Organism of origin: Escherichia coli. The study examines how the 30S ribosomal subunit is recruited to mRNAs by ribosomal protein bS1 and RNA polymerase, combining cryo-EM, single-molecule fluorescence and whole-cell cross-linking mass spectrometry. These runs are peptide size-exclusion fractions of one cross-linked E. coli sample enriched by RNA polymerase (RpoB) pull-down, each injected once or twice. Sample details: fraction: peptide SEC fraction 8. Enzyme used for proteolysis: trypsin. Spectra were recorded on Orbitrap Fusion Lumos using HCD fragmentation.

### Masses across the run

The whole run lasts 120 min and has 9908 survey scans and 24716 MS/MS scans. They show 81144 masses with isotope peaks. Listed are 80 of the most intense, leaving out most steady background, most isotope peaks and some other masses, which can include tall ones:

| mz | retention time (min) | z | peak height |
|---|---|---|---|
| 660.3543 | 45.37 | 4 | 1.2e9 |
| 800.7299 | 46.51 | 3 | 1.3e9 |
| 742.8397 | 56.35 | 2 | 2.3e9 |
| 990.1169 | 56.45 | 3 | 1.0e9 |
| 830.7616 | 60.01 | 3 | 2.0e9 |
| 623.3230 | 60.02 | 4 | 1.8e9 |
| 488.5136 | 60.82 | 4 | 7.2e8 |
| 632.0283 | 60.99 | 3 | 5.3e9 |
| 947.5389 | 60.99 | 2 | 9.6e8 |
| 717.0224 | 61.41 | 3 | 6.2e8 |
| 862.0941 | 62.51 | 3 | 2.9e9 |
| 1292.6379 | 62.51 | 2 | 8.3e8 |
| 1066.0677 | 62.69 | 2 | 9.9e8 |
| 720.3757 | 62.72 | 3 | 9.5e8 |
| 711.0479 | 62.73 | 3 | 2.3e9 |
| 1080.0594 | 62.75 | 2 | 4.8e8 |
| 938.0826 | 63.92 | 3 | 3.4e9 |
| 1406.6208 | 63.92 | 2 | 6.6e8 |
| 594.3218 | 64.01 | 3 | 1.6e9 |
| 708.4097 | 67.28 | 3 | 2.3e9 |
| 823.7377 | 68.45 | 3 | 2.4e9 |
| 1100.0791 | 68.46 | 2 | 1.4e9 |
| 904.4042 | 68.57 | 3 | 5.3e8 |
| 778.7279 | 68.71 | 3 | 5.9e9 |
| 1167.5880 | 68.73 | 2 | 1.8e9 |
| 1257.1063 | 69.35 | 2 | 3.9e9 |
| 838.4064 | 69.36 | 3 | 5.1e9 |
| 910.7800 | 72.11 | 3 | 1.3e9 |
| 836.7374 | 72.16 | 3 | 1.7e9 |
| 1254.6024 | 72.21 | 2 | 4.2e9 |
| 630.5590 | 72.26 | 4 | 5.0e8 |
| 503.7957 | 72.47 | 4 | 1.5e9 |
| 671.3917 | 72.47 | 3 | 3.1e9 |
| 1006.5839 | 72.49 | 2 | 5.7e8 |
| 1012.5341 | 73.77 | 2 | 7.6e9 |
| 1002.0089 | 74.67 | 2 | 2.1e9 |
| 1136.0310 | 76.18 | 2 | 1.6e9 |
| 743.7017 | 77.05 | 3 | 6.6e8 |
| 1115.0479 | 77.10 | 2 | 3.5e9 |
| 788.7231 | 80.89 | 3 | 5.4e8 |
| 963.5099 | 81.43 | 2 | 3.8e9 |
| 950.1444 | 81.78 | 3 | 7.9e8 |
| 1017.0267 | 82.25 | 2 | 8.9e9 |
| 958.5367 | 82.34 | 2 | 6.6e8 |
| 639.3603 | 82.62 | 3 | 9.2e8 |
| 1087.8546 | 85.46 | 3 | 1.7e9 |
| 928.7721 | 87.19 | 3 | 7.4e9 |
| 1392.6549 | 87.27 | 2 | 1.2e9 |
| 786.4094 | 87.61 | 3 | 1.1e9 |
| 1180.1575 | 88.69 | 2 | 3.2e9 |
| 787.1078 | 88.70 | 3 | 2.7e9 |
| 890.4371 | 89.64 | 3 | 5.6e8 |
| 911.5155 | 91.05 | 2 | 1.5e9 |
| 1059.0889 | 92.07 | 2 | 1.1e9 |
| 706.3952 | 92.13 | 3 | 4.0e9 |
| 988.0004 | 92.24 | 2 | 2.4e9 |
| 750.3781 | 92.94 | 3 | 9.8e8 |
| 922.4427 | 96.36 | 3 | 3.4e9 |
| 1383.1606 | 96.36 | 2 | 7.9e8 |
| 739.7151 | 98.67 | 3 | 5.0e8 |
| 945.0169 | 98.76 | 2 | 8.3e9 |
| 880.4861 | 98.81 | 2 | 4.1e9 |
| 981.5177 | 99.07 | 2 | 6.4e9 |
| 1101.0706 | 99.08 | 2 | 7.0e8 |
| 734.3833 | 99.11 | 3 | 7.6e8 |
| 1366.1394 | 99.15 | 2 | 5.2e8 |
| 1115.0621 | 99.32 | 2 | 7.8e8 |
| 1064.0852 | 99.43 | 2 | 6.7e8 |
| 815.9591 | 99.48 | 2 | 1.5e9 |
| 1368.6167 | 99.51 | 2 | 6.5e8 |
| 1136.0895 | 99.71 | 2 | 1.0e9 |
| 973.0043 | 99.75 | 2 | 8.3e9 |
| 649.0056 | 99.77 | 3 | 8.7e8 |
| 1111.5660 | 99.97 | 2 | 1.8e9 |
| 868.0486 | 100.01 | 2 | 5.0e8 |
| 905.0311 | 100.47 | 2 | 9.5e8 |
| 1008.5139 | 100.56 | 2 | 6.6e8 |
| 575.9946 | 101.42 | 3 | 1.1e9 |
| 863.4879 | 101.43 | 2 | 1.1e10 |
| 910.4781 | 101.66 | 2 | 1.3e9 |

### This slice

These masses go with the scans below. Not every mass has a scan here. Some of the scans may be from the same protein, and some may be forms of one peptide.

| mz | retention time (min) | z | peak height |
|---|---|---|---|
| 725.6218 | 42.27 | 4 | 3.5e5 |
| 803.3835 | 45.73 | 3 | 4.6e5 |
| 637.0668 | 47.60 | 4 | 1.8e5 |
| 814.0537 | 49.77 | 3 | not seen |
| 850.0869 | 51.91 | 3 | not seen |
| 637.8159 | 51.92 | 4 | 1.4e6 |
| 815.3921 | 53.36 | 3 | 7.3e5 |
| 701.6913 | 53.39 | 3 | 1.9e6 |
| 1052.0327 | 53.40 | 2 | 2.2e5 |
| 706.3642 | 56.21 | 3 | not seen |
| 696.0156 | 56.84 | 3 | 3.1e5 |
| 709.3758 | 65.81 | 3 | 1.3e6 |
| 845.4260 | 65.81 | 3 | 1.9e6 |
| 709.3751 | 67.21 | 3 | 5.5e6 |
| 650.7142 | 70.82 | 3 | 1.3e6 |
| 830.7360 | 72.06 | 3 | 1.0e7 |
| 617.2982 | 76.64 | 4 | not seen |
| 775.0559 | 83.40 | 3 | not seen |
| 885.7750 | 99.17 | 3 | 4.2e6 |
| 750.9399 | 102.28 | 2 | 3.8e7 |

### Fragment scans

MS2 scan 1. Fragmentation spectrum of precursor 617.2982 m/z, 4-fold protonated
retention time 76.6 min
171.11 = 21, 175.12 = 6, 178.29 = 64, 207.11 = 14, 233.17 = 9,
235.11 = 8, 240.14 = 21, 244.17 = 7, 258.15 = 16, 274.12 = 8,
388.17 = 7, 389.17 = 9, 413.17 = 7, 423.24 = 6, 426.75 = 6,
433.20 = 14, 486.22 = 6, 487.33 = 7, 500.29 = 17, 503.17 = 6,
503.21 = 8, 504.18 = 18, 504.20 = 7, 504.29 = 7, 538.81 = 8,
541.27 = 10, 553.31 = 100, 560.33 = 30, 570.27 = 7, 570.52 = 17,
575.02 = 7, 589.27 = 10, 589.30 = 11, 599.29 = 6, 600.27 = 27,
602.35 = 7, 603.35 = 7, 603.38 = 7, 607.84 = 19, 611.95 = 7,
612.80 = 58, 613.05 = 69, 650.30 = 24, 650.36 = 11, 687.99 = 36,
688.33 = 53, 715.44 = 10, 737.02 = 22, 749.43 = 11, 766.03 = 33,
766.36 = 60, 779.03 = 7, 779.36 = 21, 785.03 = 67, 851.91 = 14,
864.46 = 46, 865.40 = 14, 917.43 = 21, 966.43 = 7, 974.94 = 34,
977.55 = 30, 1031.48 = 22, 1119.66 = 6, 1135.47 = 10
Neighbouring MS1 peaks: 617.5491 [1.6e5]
Peaks accounted for: 171.11 = b2, 207.11 = internal-SF-28, 235.11 = internal-SF, 240.14 = b3-18, 244.17 = y4^2, 258.15 = b3, 426.75 = y7^2, 487.33 = y4, 500.29 = y8^2, 602.35 = y5, 611.95 = y15^3, 612.80 = p-18^4, 613.05 = p-17^4, 650.30 = y16^3, 687.99 = y17^3, 688.33 = y17^3+i, 715.44 = y6, 737.02 = y18^3, 766.03 = y19^3, 766.36 = y19^3+i, 785.03 = y20^3, 851.91 = y14^2, 917.43 = y15^2, 966.43 = b9, 974.94 = y16^2, 1031.48 = y17^2
Shortlist:
- LGSFLDMSDDDRDFHIDINIK 99%

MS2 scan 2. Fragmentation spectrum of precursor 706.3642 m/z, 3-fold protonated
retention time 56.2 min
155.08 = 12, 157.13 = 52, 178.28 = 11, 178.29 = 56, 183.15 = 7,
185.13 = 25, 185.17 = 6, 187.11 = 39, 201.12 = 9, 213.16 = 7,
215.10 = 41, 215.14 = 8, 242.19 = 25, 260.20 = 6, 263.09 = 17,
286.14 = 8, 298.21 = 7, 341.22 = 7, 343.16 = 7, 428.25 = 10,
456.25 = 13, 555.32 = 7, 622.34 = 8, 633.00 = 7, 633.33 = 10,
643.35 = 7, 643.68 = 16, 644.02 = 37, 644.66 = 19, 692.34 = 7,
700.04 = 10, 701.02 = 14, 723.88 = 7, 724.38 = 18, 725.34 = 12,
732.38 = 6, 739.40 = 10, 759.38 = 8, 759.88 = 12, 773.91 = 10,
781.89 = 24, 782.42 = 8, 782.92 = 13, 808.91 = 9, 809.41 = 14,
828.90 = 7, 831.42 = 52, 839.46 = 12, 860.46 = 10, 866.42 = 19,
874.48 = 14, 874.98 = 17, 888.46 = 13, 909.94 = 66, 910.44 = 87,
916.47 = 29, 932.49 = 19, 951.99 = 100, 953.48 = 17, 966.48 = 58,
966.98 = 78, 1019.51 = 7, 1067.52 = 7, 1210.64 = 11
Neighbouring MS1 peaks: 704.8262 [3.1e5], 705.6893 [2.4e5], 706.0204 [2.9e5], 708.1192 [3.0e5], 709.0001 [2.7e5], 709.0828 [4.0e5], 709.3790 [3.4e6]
Peaks accounted for: 187.11 = a2, 215.10 = b2, 242.19 = y2-18, 260.20 = y2, 286.14 = b3, 341.22 = internal-AGIV, 343.16 = b4, 428.25 = a5, 456.25 = b5, 555.32 = b6, 725.34 = y13^2, 781.89 = y14^2, 831.42 = y15^2, 916.47 = y17^2, 951.99 = y18^2, 953.48 = y8, 1067.52 = y9
Shortlist:
- AE[+14.0157]AGIVISASHNPFYDNGIK 40%
- other 60%

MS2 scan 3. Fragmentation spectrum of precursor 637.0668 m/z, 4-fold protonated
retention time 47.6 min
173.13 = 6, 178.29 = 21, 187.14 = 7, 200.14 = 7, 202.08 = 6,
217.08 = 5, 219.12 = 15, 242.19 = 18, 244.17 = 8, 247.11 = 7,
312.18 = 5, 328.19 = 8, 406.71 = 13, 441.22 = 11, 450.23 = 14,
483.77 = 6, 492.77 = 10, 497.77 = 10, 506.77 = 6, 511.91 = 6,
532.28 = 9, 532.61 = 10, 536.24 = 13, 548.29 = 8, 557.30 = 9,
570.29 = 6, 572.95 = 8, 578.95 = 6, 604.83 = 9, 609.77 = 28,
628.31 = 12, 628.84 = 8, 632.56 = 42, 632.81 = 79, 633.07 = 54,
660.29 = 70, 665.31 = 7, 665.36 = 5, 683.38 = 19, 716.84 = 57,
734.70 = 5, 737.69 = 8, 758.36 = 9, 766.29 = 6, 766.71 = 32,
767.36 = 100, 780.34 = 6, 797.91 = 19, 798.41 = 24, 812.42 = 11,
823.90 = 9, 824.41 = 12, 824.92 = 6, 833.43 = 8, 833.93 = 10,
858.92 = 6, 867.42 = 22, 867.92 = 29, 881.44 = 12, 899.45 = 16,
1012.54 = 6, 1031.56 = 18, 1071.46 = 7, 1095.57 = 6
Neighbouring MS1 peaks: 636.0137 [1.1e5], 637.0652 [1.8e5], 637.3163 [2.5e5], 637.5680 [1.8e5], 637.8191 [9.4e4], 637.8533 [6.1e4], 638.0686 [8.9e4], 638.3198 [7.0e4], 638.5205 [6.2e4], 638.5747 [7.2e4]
Peaks accounted for: 217.08 = b2, 312.18 = y2, 406.71 = b8^2, 441.22 = y3, 450.23 = b9^2, 497.77 = b10-18^2, 506.77 = b10^2, 511.91 = y12^3, 536.24 = y8^2, 548.29 = b11-18^2, 557.30 = b11^2, 570.29 = b6, 604.83 = b12-18^2, 609.77 = y9^2, 632.56 = p-18^4, 632.81 = p-17^4, 633.07 = p-17^4+i, 660.29 = y10^2, 665.31 = y5, 665.36 = b7-18, 683.38 = b7, 716.84 = y11^2, 758.36 = y12-18^2, 767.36 = y12^2, 780.34 = y6, 812.42 = b8, 823.90 = y13^2, 824.41 = y13^2+i, 867.42 = y14^2, 867.92 = y14^2+i, 881.44 = b9-18, 899.45 = b9, 1012.54 = b10, 1071.46 = y8, 1095.57 = b11-18
Shortlist:
- SEKPAGLESLTLTFYQDHSEHR 99%

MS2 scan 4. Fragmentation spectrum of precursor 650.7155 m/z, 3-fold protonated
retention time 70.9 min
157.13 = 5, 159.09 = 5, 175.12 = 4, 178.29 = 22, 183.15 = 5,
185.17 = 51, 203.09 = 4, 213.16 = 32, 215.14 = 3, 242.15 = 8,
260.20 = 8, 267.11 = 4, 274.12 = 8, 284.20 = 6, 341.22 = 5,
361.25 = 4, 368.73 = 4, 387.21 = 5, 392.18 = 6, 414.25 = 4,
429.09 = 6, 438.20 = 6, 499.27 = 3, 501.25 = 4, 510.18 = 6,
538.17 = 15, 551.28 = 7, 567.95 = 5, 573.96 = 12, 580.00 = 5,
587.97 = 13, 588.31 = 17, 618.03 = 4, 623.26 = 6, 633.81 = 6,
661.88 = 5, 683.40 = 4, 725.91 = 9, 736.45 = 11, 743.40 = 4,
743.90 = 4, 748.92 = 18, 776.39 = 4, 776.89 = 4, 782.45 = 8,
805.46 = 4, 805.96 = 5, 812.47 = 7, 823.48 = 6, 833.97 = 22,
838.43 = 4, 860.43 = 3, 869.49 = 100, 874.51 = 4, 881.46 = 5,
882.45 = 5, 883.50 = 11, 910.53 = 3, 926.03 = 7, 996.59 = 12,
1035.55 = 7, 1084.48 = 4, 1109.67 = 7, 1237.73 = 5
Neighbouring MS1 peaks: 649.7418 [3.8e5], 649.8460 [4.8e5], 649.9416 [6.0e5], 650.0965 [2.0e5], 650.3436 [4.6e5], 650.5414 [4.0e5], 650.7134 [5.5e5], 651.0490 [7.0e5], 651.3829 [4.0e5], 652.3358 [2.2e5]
Peaks accounted for: 185.17 = a2, 213.16 = b2, 215.14 = internal-TL, 242.15 = internal-QI, 260.20 = y2, 284.20 = b3, 341.22 = b4, 361.25 = y3, 501.25 = internal-IMQQ, 580.00 = y16^3, 683.40 = y12^2, 748.92 = y13^2, 805.46 = y14^2, 805.96 = y14^2+i, 812.47 = y7, 833.97 = y15^2, 869.49 = y16^2, 883.50 = y8, 926.03 = y17^2, 996.59 = y9, 1109.67 = y10, 1237.73 = y11
Shortlist:
- VIAGIMQQILASHQVTLK 99%

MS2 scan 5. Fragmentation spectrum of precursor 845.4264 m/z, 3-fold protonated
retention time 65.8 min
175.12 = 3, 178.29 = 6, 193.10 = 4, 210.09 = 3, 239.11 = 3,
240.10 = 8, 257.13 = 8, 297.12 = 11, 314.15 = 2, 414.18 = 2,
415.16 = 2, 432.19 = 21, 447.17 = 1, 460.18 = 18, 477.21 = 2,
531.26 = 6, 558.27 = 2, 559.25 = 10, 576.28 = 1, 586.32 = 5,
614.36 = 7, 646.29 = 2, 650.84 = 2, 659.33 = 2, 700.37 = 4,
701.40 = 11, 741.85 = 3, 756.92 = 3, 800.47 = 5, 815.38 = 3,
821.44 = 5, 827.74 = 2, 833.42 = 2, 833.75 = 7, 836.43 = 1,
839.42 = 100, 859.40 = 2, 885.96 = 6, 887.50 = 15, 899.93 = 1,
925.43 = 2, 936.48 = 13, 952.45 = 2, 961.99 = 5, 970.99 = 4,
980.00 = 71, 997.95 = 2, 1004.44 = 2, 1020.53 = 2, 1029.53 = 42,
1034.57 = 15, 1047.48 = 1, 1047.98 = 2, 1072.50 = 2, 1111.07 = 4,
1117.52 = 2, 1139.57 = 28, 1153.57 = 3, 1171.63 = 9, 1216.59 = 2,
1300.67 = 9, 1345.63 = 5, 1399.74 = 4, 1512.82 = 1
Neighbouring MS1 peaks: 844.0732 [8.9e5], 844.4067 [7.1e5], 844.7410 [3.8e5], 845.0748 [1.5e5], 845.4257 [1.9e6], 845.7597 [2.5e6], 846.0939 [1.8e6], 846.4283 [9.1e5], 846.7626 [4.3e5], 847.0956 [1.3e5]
Peaks accounted for: 175.12 = y1, 239.11 = b2-18, 240.10 = b2-17, 257.13 = b2, 297.12 = b3-17, 314.15 = b3, 414.18 = internal-EHF, 447.17 = internal-STEE, 460.18 = b4-17, 477.21 = b4, 558.27 = b5-18, 559.25 = b5-17, 576.28 = b5, 586.32 = y10^2, 614.36 = y5, 646.29 = b6-17, 650.84 = y11^2, 700.37 = y12^2, 701.40 = y6, 741.85 = b13-18^2, 756.92 = y13^2, 800.47 = y7, 815.38 = b14-18^2, 821.44 = y14^2, 839.42 = p-18^3, 859.40 = b15-17^2, 885.96 = y15^2, 887.50 = y8, 936.48 = y16^2, 952.45 = b17-17^2, 970.99 = y17-18^2, 980.00 = y17^2, 1004.44 = b9-18, 1020.53 = y18-18^2, 1029.53 = y18^2, 1034.57 = y9, 1111.07 = y19^2, 1117.52 = b10-18, 1139.57 = y20^2, 1171.63 = y10, 1216.59 = b11-18, 1300.67 = y11, 1345.63 = b12-18, 1399.74 = y12, 1512.82 = y13
Shortlist:
- QQGYVSTEELVEHFSVSPQTIR 99%

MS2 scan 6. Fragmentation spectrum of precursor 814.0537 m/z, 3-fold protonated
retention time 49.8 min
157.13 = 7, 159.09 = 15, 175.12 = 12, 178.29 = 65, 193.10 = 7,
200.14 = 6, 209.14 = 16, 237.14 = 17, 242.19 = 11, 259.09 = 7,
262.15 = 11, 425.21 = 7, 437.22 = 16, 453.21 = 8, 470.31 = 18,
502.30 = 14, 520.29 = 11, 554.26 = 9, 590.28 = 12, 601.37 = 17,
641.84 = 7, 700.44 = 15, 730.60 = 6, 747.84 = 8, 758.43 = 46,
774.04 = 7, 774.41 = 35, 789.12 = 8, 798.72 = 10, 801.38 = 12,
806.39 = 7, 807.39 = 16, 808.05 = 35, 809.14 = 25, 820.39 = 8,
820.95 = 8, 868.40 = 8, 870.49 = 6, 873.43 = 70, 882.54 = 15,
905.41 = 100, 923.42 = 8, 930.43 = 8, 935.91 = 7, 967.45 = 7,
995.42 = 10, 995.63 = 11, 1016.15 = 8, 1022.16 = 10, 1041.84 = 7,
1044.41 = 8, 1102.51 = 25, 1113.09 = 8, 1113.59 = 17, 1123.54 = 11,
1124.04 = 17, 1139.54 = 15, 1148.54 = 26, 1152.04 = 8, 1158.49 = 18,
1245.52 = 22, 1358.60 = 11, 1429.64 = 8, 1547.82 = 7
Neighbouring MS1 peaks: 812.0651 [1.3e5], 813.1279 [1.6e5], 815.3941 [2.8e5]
Peaks accounted for: 209.14 = a2, 237.14 = b2, 641.84 = b11^2, 801.38 = b6, 808.05 = p-18^3, 820.39 = y14^2, 995.42 = y8, 1102.51 = y18^2, 1152.04 = y19^2, 1158.49 = y9, 1245.52 = y10, 1358.60 = y11, 1429.64 = y12
Shortlist:
- HVFC[+57.0215]EKPIALSYEDC[+57.0215]VDMVK 90%

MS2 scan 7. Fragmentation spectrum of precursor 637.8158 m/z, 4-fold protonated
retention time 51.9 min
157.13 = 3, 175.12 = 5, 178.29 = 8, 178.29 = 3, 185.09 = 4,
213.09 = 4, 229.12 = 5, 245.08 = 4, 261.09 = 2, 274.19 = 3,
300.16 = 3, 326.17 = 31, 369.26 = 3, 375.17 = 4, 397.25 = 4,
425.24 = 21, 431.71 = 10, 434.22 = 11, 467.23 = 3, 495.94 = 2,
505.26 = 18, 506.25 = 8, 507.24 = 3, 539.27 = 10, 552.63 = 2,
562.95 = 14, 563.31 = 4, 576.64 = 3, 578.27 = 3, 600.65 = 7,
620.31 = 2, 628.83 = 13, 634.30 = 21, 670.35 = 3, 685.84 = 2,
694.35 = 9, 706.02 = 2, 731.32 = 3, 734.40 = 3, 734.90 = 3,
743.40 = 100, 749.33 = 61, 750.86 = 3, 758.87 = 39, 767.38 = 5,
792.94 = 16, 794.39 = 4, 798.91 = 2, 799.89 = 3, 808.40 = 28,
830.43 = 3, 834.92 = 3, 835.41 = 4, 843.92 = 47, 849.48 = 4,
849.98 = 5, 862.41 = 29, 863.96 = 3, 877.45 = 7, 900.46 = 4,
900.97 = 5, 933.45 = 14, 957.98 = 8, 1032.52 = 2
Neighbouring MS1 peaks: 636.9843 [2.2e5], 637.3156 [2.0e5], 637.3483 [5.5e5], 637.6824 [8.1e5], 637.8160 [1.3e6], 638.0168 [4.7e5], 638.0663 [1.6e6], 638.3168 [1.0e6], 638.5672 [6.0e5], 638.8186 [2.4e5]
Peaks accounted for: 175.12 = y1, 229.12 = internal-EV, 245.08 = internal-DE, 261.09 = internal-ME, 274.19 = y2, 300.16 = internal-IEG, 369.26 = b3, 375.17 = y6^2, 431.71 = y7^2, 434.22 = y3, 467.23 = y8^2, 505.26 = y4, 506.25 = b13^3, 539.27 = b14^3, 562.95 = b15^3, 563.31 = b10^2, 600.65 = b16^3, 620.31 = b11-17^2, 628.83 = b11^2, 634.30 = y5, 670.35 = b6, 685.84 = b12-17^2, 694.35 = b12^2, 731.32 = y6-18, 749.33 = y6, 758.87 = b13^2, 799.89 = b14-17^2, 808.40 = b14^2, 834.92 = b15-18^2, 835.41 = b15-17^2, 843.92 = b15^2, 862.41 = y7, 900.46 = b16^2, 900.97 = b16^2+i, 933.45 = y8, 957.98 = b17^2, 1032.52 = y9
Shortlist:
- RVIEGDKNVNMMEVAIDEAC[+57.0215]VR 99%

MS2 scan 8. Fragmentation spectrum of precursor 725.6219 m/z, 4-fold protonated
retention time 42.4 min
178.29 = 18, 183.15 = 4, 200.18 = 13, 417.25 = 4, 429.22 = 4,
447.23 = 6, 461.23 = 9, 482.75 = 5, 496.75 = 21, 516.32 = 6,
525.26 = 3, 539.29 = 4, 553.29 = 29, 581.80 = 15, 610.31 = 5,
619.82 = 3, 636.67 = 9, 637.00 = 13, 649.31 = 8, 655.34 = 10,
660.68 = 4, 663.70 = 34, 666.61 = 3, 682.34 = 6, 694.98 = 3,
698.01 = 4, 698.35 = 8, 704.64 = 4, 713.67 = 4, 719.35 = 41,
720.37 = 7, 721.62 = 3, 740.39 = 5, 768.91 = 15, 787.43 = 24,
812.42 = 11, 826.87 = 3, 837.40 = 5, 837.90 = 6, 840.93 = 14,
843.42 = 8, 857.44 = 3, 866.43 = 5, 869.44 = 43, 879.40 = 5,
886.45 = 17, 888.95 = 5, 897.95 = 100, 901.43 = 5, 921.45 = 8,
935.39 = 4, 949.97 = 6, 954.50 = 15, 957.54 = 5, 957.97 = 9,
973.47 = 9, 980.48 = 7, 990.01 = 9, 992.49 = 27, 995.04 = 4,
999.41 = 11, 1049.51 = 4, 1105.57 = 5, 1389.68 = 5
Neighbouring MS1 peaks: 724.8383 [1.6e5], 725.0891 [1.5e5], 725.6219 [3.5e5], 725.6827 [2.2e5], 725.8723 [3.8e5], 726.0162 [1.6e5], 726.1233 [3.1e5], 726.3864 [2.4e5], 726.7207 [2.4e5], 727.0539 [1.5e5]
Peaks accounted for: 429.22 = internal-KHY, 461.23 = b7^2, 496.75 = b8^2, 553.29 = b9^2, 581.80 = b10^2, 610.31 = b11^2, 619.82 = y11^2, 636.67 = y20^3, 637.00 = y20^3+i, 655.34 = y12^2, 682.34 = b13^2, 740.39 = y14^2, 768.91 = y15^2, 812.42 = y16^2, 840.93 = y17^2, 866.43 = b18-17^2, 869.44 = y18^2, 888.95 = y19-18^2, 897.95 = y19^2, 921.45 = b7, 954.50 = y20^2, 990.01 = y21^2, 992.49 = b8, 1105.57 = b9
Shortlist:
- TKHYDYIAIGGGSGGIASINRAAMYGQK 90%

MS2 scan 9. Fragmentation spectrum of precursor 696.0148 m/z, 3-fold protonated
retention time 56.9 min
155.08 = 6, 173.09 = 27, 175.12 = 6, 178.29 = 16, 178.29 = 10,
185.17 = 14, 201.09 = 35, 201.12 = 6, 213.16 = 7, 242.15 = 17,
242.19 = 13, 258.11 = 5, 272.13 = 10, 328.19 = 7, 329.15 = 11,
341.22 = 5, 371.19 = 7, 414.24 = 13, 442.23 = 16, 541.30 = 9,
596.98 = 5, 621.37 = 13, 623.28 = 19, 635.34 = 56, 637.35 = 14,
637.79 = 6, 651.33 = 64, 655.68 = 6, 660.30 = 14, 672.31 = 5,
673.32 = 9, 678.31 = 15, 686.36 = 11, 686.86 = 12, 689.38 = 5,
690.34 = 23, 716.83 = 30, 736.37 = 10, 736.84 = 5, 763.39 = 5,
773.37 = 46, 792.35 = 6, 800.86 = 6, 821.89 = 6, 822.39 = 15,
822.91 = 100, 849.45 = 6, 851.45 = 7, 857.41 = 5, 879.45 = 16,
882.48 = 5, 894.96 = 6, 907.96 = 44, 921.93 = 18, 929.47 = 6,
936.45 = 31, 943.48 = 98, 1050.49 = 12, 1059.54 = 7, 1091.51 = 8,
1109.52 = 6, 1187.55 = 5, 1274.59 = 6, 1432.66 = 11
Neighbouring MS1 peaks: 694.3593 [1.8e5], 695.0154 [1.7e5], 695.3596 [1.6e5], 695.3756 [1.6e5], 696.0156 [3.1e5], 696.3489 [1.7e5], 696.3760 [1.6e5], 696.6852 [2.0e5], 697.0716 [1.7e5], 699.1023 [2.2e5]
Peaks accounted for: 173.09 = a2, 185.17 = internal-IV-28, 201.09 = b2, 201.12 = internal-IS, 213.16 = internal-IV, 242.15 = internal-AGI, 242.19 = y2-18, 258.11 = internal-EAG, 272.13 = b3, 329.15 = b4, 341.22 = internal-AGIV, 371.19 = internal-EAGI, 414.24 = y4, 442.23 = b5, 541.30 = b6, 637.79 = y11^2, 673.32 = y12^2, 690.34 = p-17^3, 716.83 = y13^2, 773.37 = y14^2, 822.91 = y15^2, 879.45 = y16^2, 907.96 = y17^2, 936.45 = y8, 943.48 = y18^2, 1050.49 = y9, 1187.55 = y10, 1274.59 = y11, 1432.66 = y13
Shortlist:
- AEAGIVISASHNPFYDN[-17.0265]GIK 70%
- other 30%

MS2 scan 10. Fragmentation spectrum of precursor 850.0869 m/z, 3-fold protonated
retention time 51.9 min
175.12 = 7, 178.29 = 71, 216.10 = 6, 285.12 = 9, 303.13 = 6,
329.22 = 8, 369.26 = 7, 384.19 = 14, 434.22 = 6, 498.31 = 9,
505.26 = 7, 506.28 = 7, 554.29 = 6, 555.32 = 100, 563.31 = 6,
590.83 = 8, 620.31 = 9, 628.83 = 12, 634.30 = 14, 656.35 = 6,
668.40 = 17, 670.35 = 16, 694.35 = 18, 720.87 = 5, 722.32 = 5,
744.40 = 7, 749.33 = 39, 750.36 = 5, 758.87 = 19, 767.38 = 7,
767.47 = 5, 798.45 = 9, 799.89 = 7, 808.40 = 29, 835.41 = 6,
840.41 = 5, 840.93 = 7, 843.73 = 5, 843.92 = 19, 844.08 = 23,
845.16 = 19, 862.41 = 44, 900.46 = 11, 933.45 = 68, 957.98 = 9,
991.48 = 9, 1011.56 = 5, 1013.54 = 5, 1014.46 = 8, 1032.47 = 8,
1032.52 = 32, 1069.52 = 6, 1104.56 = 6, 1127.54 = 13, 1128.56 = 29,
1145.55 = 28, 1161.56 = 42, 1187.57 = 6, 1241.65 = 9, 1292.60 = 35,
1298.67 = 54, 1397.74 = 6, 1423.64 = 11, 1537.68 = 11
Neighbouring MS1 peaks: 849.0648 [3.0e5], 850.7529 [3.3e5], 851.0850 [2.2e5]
The same neutral mass as scan 7, in a different charge state and at about the same time. Recurring here: scan 7's y1, y3, y4, y5, y6, y7, y8 and y9.
Peaks accounted for: 175.12 = y1, 369.26 = b3, 434.22 = y3, 498.31 = b4, 505.26 = y4, 506.28 = b9^2, 563.31 = b10^2, 620.31 = b11-17^2, 628.83 = b11^2, 634.30 = y5, 670.35 = b6, 694.35 = b12^2, 749.33 = y6, 750.36 = b13-17^2, 758.87 = b13^2, 798.45 = b7, 799.89 = b14-17^2, 808.40 = b14^2, 835.41 = b15-17^2, 843.92 = b15^2, 844.08 = p-18^3, 862.41 = y7, 900.46 = b16^2, 933.45 = y8, 957.98 = b17^2, 1011.56 = b9, 1032.52 = y9, 1161.56 = y10, 1187.57 = b21^2, 1292.60 = y11, 1423.64 = y12, 1537.68 = y13
Shortlist:
- RVIEGDKNVNMMEVAIDEAC[+57.0215]VR 99%

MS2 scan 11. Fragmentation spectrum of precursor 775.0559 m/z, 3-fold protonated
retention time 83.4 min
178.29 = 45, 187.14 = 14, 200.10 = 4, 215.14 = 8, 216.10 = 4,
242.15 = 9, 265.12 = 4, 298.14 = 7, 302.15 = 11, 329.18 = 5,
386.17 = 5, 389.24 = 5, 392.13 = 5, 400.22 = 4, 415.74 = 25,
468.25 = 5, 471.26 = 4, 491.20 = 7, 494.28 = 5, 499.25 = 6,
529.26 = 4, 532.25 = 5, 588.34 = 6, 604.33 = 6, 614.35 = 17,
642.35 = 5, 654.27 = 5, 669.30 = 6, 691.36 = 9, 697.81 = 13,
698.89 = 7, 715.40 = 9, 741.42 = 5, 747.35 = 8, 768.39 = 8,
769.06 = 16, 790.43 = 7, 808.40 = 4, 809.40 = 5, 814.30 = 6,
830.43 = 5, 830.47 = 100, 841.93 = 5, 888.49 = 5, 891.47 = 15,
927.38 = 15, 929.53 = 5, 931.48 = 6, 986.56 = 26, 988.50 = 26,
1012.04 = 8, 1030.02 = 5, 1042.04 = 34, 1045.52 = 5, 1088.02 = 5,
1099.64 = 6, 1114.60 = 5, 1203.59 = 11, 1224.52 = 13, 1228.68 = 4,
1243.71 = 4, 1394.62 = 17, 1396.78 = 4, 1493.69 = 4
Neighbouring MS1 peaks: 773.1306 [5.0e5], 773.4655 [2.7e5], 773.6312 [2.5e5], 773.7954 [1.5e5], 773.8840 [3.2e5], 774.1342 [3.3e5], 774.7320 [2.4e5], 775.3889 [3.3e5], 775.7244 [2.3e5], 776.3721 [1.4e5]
Peaks accounted for: 298.14 = internal-PAE, 392.13 = b3, 415.74 = y8^2, 468.25 = internal-PAELG, 491.20 = b4, 614.35 = y6-18, 654.27 = b5, 698.89 = y14^2, 715.40 = y7-18, 814.30 = b6, 830.47 = y8, 927.38 = b7, 929.53 = y9, 986.56 = y10, 1099.64 = y11, 1224.52 = b10, 1228.68 = y12, 1394.62 = b12, 1396.78 = y14, 1493.69 = b13
Shortlist:
- MEMVYC[+57.0215]LPAELGVPTTSSPLK 99%
Likely interfering peptide: TLNAEIVFVMSQGTDTPEQLK, charge 3, m/z 774.40; its peaks: 215.14 = b2, 329.18 = b3, 400.22 = b4, 529.26 = b5, 642.35 = b6, 741.42 = b7, 830.43 = y7, 888.49 = b8, 931.48 = y8, 988.50 = y9, 1203.59 = y11

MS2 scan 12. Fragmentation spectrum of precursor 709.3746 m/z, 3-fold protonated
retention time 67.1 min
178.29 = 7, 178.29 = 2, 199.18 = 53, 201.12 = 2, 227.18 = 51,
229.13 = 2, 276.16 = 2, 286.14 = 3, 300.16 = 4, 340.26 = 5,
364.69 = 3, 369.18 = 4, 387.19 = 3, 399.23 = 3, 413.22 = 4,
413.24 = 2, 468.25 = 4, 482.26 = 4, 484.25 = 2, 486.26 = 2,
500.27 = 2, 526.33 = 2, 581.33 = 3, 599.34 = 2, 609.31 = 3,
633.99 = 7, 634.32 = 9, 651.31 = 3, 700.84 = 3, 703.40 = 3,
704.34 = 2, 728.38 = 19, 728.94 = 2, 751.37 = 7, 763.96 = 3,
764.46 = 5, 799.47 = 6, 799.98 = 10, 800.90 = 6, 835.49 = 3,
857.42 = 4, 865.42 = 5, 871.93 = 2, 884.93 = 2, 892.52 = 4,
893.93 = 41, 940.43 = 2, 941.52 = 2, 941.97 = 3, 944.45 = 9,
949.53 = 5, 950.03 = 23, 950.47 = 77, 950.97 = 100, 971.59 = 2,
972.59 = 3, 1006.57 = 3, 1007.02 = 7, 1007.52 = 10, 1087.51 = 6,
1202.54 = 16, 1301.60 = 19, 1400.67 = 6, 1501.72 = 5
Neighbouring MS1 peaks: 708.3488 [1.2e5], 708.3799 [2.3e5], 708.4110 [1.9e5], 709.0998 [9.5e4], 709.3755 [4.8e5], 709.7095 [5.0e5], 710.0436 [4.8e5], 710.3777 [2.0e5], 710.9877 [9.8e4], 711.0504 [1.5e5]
Peaks accounted for: 199.18 = a2, 201.12 = internal-VT, 227.18 = b2, 276.16 = y2, 286.14 = internal-GEV, 300.16 = internal-IGE, 340.26 = b3, 364.69 = y6^2, 387.19 = internal-GEVT, 399.23 = internal-IGEV, 413.22 = y3, 413.24 = internal-LIGE, 484.25 = y4, 526.33 = b5, 633.99 = y17^3, 634.32 = y17^3+i, 651.31 = y11^2, 700.84 = y12^2, 728.38 = y6, 751.37 = y13^2, 800.90 = y14^2, 857.42 = y7, 865.42 = y15^2, 884.93 = y16-18^2, 893.93 = y16^2, 944.45 = y8, 950.47 = y17^2, 950.97 = y17^2+i, 1007.02 = y18^2, 1007.52 = y18^2+i, 1087.51 = y9, 1202.54 = y10, 1301.60 = y11, 1400.67 = y12, 1501.72 = y13
Shortlist:
- ILIGEVTVVDE[+14.0157]SEPFAHEK 90%

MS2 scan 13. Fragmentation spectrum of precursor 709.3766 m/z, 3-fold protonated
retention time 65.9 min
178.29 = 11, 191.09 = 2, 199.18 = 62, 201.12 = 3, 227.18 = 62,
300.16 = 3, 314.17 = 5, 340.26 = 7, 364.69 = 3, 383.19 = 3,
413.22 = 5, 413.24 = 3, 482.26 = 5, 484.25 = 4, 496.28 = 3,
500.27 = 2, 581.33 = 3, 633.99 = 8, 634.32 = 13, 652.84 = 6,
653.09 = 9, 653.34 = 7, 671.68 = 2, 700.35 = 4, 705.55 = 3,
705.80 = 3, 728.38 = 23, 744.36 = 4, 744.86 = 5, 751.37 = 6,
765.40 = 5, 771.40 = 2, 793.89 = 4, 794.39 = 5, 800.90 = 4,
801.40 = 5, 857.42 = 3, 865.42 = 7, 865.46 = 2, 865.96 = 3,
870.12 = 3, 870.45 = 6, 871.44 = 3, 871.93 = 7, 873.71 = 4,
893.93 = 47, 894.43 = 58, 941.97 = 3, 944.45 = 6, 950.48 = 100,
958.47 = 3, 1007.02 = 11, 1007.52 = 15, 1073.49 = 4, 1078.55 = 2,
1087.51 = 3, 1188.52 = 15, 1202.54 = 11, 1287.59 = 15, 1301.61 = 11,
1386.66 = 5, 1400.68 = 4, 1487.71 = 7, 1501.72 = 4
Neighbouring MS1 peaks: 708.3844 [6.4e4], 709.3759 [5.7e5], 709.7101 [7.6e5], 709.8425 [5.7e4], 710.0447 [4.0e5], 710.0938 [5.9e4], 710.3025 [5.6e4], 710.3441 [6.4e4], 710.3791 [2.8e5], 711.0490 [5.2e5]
The same precursor as scan 12. A modification may sit on another residue here, which would move the fragments between the two sites. Shared peaks include that scan's y6^2, y7, y8, y15^2, y16^2, y17^2, y17^3 and y18^2.
Peaks accounted for: 199.18 = a2, 201.12 = internal-VT, 227.18 = b2, 300.16 = internal-GE[+14.0157]V, 314.17 = internal-IGE[+14.0157], 340.26 = b3, 364.69 = y6^2, 413.22 = y3, 413.24 = internal-IGE[+14.0157]V, 484.25 = y4, 633.99 = y17^3, 634.32 = y17^3+i, 671.68 = y18^3, 728.38 = y6, 744.36 = y13^2, 744.86 = y13^2+i, 793.89 = y14^2, 794.39 = y14^2+i, 857.42 = y7, 865.42 = y15^2, 893.93 = y16^2, 894.43 = y16^2+i, 944.45 = y8, 950.48 = y17^2, 1007.02 = y18^2, 1007.52 = y18^2+i, 1073.49 = y9, 1188.52 = y10, 1287.59 = y11, 1386.66 = y12, 1487.71 = y13
Shortlist:
- ILIGE[+14.0157]VTVVDESEPFAHEK 80%
- other 20%

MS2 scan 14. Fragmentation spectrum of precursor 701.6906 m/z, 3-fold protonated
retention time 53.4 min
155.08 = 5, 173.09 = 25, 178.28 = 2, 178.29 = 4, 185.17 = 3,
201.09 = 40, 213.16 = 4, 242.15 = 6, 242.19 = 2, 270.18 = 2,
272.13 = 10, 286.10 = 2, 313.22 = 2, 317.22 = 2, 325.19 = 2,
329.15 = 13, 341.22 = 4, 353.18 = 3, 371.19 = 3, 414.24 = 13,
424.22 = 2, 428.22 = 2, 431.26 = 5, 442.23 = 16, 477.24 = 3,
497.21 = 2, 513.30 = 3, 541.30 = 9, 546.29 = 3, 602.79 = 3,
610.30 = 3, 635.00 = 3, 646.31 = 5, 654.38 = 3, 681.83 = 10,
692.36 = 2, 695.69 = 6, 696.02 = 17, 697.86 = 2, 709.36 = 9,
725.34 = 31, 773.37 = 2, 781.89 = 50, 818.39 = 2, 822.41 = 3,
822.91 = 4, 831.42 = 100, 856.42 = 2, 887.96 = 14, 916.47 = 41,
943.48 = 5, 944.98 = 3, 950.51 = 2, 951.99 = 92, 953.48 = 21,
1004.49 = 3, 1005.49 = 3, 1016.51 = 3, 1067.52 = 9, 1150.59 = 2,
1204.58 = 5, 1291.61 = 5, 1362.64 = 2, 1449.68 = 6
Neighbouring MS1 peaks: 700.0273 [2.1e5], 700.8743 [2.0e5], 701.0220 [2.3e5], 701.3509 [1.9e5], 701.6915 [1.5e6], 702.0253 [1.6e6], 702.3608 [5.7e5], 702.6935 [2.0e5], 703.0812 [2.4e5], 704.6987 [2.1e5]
Peaks accounted for: 173.09 = a2, 185.17 = internal-IV-28, 201.09 = b2, 213.16 = internal-IV, 242.15 = internal-AGI, 242.19 = y2-18, 270.18 = internal-GIV, 272.13 = b3, 317.22 = y3, 329.15 = b4, 341.22 = internal-AGIV, 371.19 = internal-EAGI, 414.24 = y4-17, 424.22 = b5-18, 431.26 = y4, 442.23 = b5, 477.24 = y8^2, 513.30 = a6, 541.30 = b6, 546.29 = y5, 602.79 = y10^2, 635.00 = y18^3, 646.31 = y11^2, 654.38 = b7, 681.83 = y12^2, 695.69 = p-18^3, 696.02 = p-17^3, 697.86 = b14^2, 709.36 = y6, 725.34 = y13^2, 773.37 = y14-17^2, 781.89 = y14^2, 822.41 = y15-18^2, 822.91 = y15-17^2, 831.42 = y15^2, 856.42 = y7, 887.96 = y16^2, 916.47 = y17^2, 943.48 = y18-17^2, 951.99 = y18^2, 953.48 = y8, 1016.51 = y19^2, 1067.52 = y9, 1150.59 = b12, 1204.58 = y10, 1291.61 = y11, 1362.64 = y12, 1449.68 = y13
Shortlist:
- AEAGIVISASHNPFYDNGIK 99%

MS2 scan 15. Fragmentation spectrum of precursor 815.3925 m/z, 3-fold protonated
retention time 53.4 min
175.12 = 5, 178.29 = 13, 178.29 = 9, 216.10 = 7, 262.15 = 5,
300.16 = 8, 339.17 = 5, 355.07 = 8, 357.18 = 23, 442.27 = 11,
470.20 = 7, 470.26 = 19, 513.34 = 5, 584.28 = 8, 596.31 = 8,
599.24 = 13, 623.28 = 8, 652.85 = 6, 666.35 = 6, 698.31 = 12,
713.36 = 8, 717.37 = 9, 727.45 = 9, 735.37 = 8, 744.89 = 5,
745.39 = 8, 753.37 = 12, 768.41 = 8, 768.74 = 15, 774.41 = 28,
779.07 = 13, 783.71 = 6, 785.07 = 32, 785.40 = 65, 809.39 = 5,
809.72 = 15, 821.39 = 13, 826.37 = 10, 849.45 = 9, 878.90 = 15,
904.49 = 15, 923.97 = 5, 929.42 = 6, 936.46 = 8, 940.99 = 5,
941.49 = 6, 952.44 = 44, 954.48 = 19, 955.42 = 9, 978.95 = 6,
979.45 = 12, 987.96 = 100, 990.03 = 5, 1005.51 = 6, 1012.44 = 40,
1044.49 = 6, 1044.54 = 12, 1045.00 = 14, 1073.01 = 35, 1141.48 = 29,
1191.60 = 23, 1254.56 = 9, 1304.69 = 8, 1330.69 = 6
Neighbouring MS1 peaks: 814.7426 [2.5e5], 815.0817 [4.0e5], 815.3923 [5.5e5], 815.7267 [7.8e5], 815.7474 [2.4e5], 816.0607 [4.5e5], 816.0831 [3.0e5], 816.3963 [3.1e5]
Peaks accounted for: 300.16 = b3, 339.17 = b4-18, 357.18 = b4, 442.27 = a5, 470.26 = b5, 584.28 = y5, 735.37 = y13^2, 753.37 = y21^3, 809.39 = p-18^3, 809.72 = p-17^3, 821.39 = y15^2, 878.90 = y16^2, 929.42 = y8, 952.44 = y17^2, 978.95 = y18-18^2, 979.45 = y18-17^2, 987.96 = y18^2, 1044.49 = y19^2, 1045.00 = y19^2+i, 1073.01 = y20^2
Shortlist:
- ADLGIAFDGDGDRVIMVDHEGNK 90%

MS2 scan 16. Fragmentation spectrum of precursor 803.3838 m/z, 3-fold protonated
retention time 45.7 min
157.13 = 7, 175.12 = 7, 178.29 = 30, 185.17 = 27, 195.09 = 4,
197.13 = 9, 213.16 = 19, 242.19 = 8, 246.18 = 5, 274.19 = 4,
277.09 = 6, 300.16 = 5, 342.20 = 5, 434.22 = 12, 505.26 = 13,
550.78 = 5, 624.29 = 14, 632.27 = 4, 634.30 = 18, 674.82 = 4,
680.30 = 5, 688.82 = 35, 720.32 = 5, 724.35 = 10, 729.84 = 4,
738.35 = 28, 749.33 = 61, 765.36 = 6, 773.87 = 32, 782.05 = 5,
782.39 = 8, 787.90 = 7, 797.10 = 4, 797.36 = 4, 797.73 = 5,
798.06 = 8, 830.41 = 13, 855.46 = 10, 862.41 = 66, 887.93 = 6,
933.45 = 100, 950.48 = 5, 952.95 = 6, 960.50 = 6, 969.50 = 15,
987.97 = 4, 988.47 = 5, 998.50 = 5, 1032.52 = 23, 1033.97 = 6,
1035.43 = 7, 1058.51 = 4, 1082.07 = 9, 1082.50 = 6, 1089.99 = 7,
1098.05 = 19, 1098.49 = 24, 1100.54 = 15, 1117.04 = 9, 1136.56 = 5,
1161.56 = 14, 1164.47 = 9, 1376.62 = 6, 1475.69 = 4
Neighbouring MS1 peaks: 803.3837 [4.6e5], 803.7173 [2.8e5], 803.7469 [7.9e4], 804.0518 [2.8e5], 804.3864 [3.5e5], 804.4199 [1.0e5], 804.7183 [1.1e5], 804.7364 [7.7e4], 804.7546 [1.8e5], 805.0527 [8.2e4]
Relative to scan 7, this peptide measures about 140.10 Da lighter. The peaks in common include that scan's y2, y3, y4, y5, y6, y7, y8 and y9. Shifted by that mass, divided by the ion's charge: that scan's b12^2 to 624.29 (b11^2 here), b13^2 to 688.82 (b12^2 here), b14^2 to 738.35 (b13^2 here), b15^2 to 773.87 (b14^2 here), b16^2 to 830.41 (b15^2 here).
Peaks accounted for: 175.12 = y1, 185.17 = a2, 213.16 = b2, 274.19 = y2, 277.09 = internal-M[+15.9949]E, 300.16 = internal-IEG, 342.20 = b3, 434.22 = y3, 505.26 = y4, 550.78 = b10^2, 624.29 = b11^2, 634.30 = y5, 680.30 = b12-17^2, 688.82 = b12^2, 720.32 = y12^2, 729.84 = b13-17^2, 738.35 = b13^2, 749.33 = y6, 765.36 = b14-17^2, 773.87 = b14^2, 782.05 = p-64^3, 782.39 = p-64^3+i, 830.41 = b15^2, 855.46 = b8, 862.41 = y7, 887.93 = b16^2, 933.45 = y8, 969.50 = b9, 987.97 = b18^2, 988.47 = b18^2+i, 1032.52 = y9, 1033.97 = y18^2, 1089.99 = y19-17^2, 1098.49 = y19^2, 1100.54 = b10, 1161.56 = y10, 1376.62 = b12, 1475.69 = b13
Shortlist:
- VIEGDKNVNMM[+15.9949]EVAIDEAC[+57.0215]VR 99%

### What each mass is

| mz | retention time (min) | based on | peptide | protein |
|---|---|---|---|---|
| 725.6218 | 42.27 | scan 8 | TKHYDYIAIGGGSGGIASINRAAMYGQK | gor |
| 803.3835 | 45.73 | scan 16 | VIEGDKNVNMM[+15.9949]EVAIDEAC[+57.0215]VR | phoU |
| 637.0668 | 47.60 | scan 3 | SEKPAGLESLTLTFYQDHSEHR | sgrR |
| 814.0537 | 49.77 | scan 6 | HVFC[+57.0215]EKPIALSYEDC[+57.0215]VDMVK | nanY |
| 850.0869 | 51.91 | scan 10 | RVIEGDKNVNMMEVAIDEAC[+57.0215]VR | phoU |
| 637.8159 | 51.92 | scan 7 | RVIEGDKNVNMMEVAIDEAC[+57.0215]VR | phoU |
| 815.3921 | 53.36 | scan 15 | ADLGIAFDGDGDRVIMVDHEGNK | glmM |
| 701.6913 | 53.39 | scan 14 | AEAGIVISASHNPFYDNGIK | glmM |
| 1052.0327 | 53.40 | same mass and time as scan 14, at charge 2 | AEAGIVISASHNPFYDNGIK | glmM |
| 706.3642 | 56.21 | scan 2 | AE[+14.0157]AGIVISASHNPFYDNGIK (only a guess) | glmM, if the peptide is right |
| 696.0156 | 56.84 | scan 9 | AEAGIVISASHNPFYDN[-17.0265]GIK (uncertain) | glmM, if the peptide is right |
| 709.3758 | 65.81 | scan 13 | ILIGE[+14.0157]VTVVDESEPFAHEK (uncertain) | adhE, if the peptide is right |
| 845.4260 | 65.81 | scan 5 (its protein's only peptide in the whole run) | QQGYVSTEELVEHFSVSPQTIR | glpR (rests on one peptide) |
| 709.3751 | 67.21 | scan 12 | ILIGEVTVVDE[+14.0157]SEPFAHEK | adhE |
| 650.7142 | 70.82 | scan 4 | VIAGIMQQILASHQVTLK | sgrR |
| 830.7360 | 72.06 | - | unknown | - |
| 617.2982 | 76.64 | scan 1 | LGSFLDMSDDDRDFHIDINIK | ucpA |
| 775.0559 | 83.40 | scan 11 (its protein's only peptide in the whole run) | MEMVYC[+57.0215]LPAELGVPTTSSPLK | argR (rests on one peptide) |
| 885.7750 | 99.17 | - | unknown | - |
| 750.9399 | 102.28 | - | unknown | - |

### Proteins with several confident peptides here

- Scans 3 and 4: 2 peptides of HTH-type transcriptional regulator SgrR (sgrR, P33595). These scans cover residues 395-434 of its 551 residues.
- Scans 7, 10 and 16: 2 peptides of Phosphate-specific transport system accessory protein PhoU (phoU, P0A9K7). These scans cover residues 53-74 of its 241 residues.
- Scans 14 and 15: 2 peptides of Phosphoglucosamine mutase (glmM, Q8X9L2). These scans cover residues 93-112 and 234-256 of its 445 residues. Scans 2 and 9 may belong here too.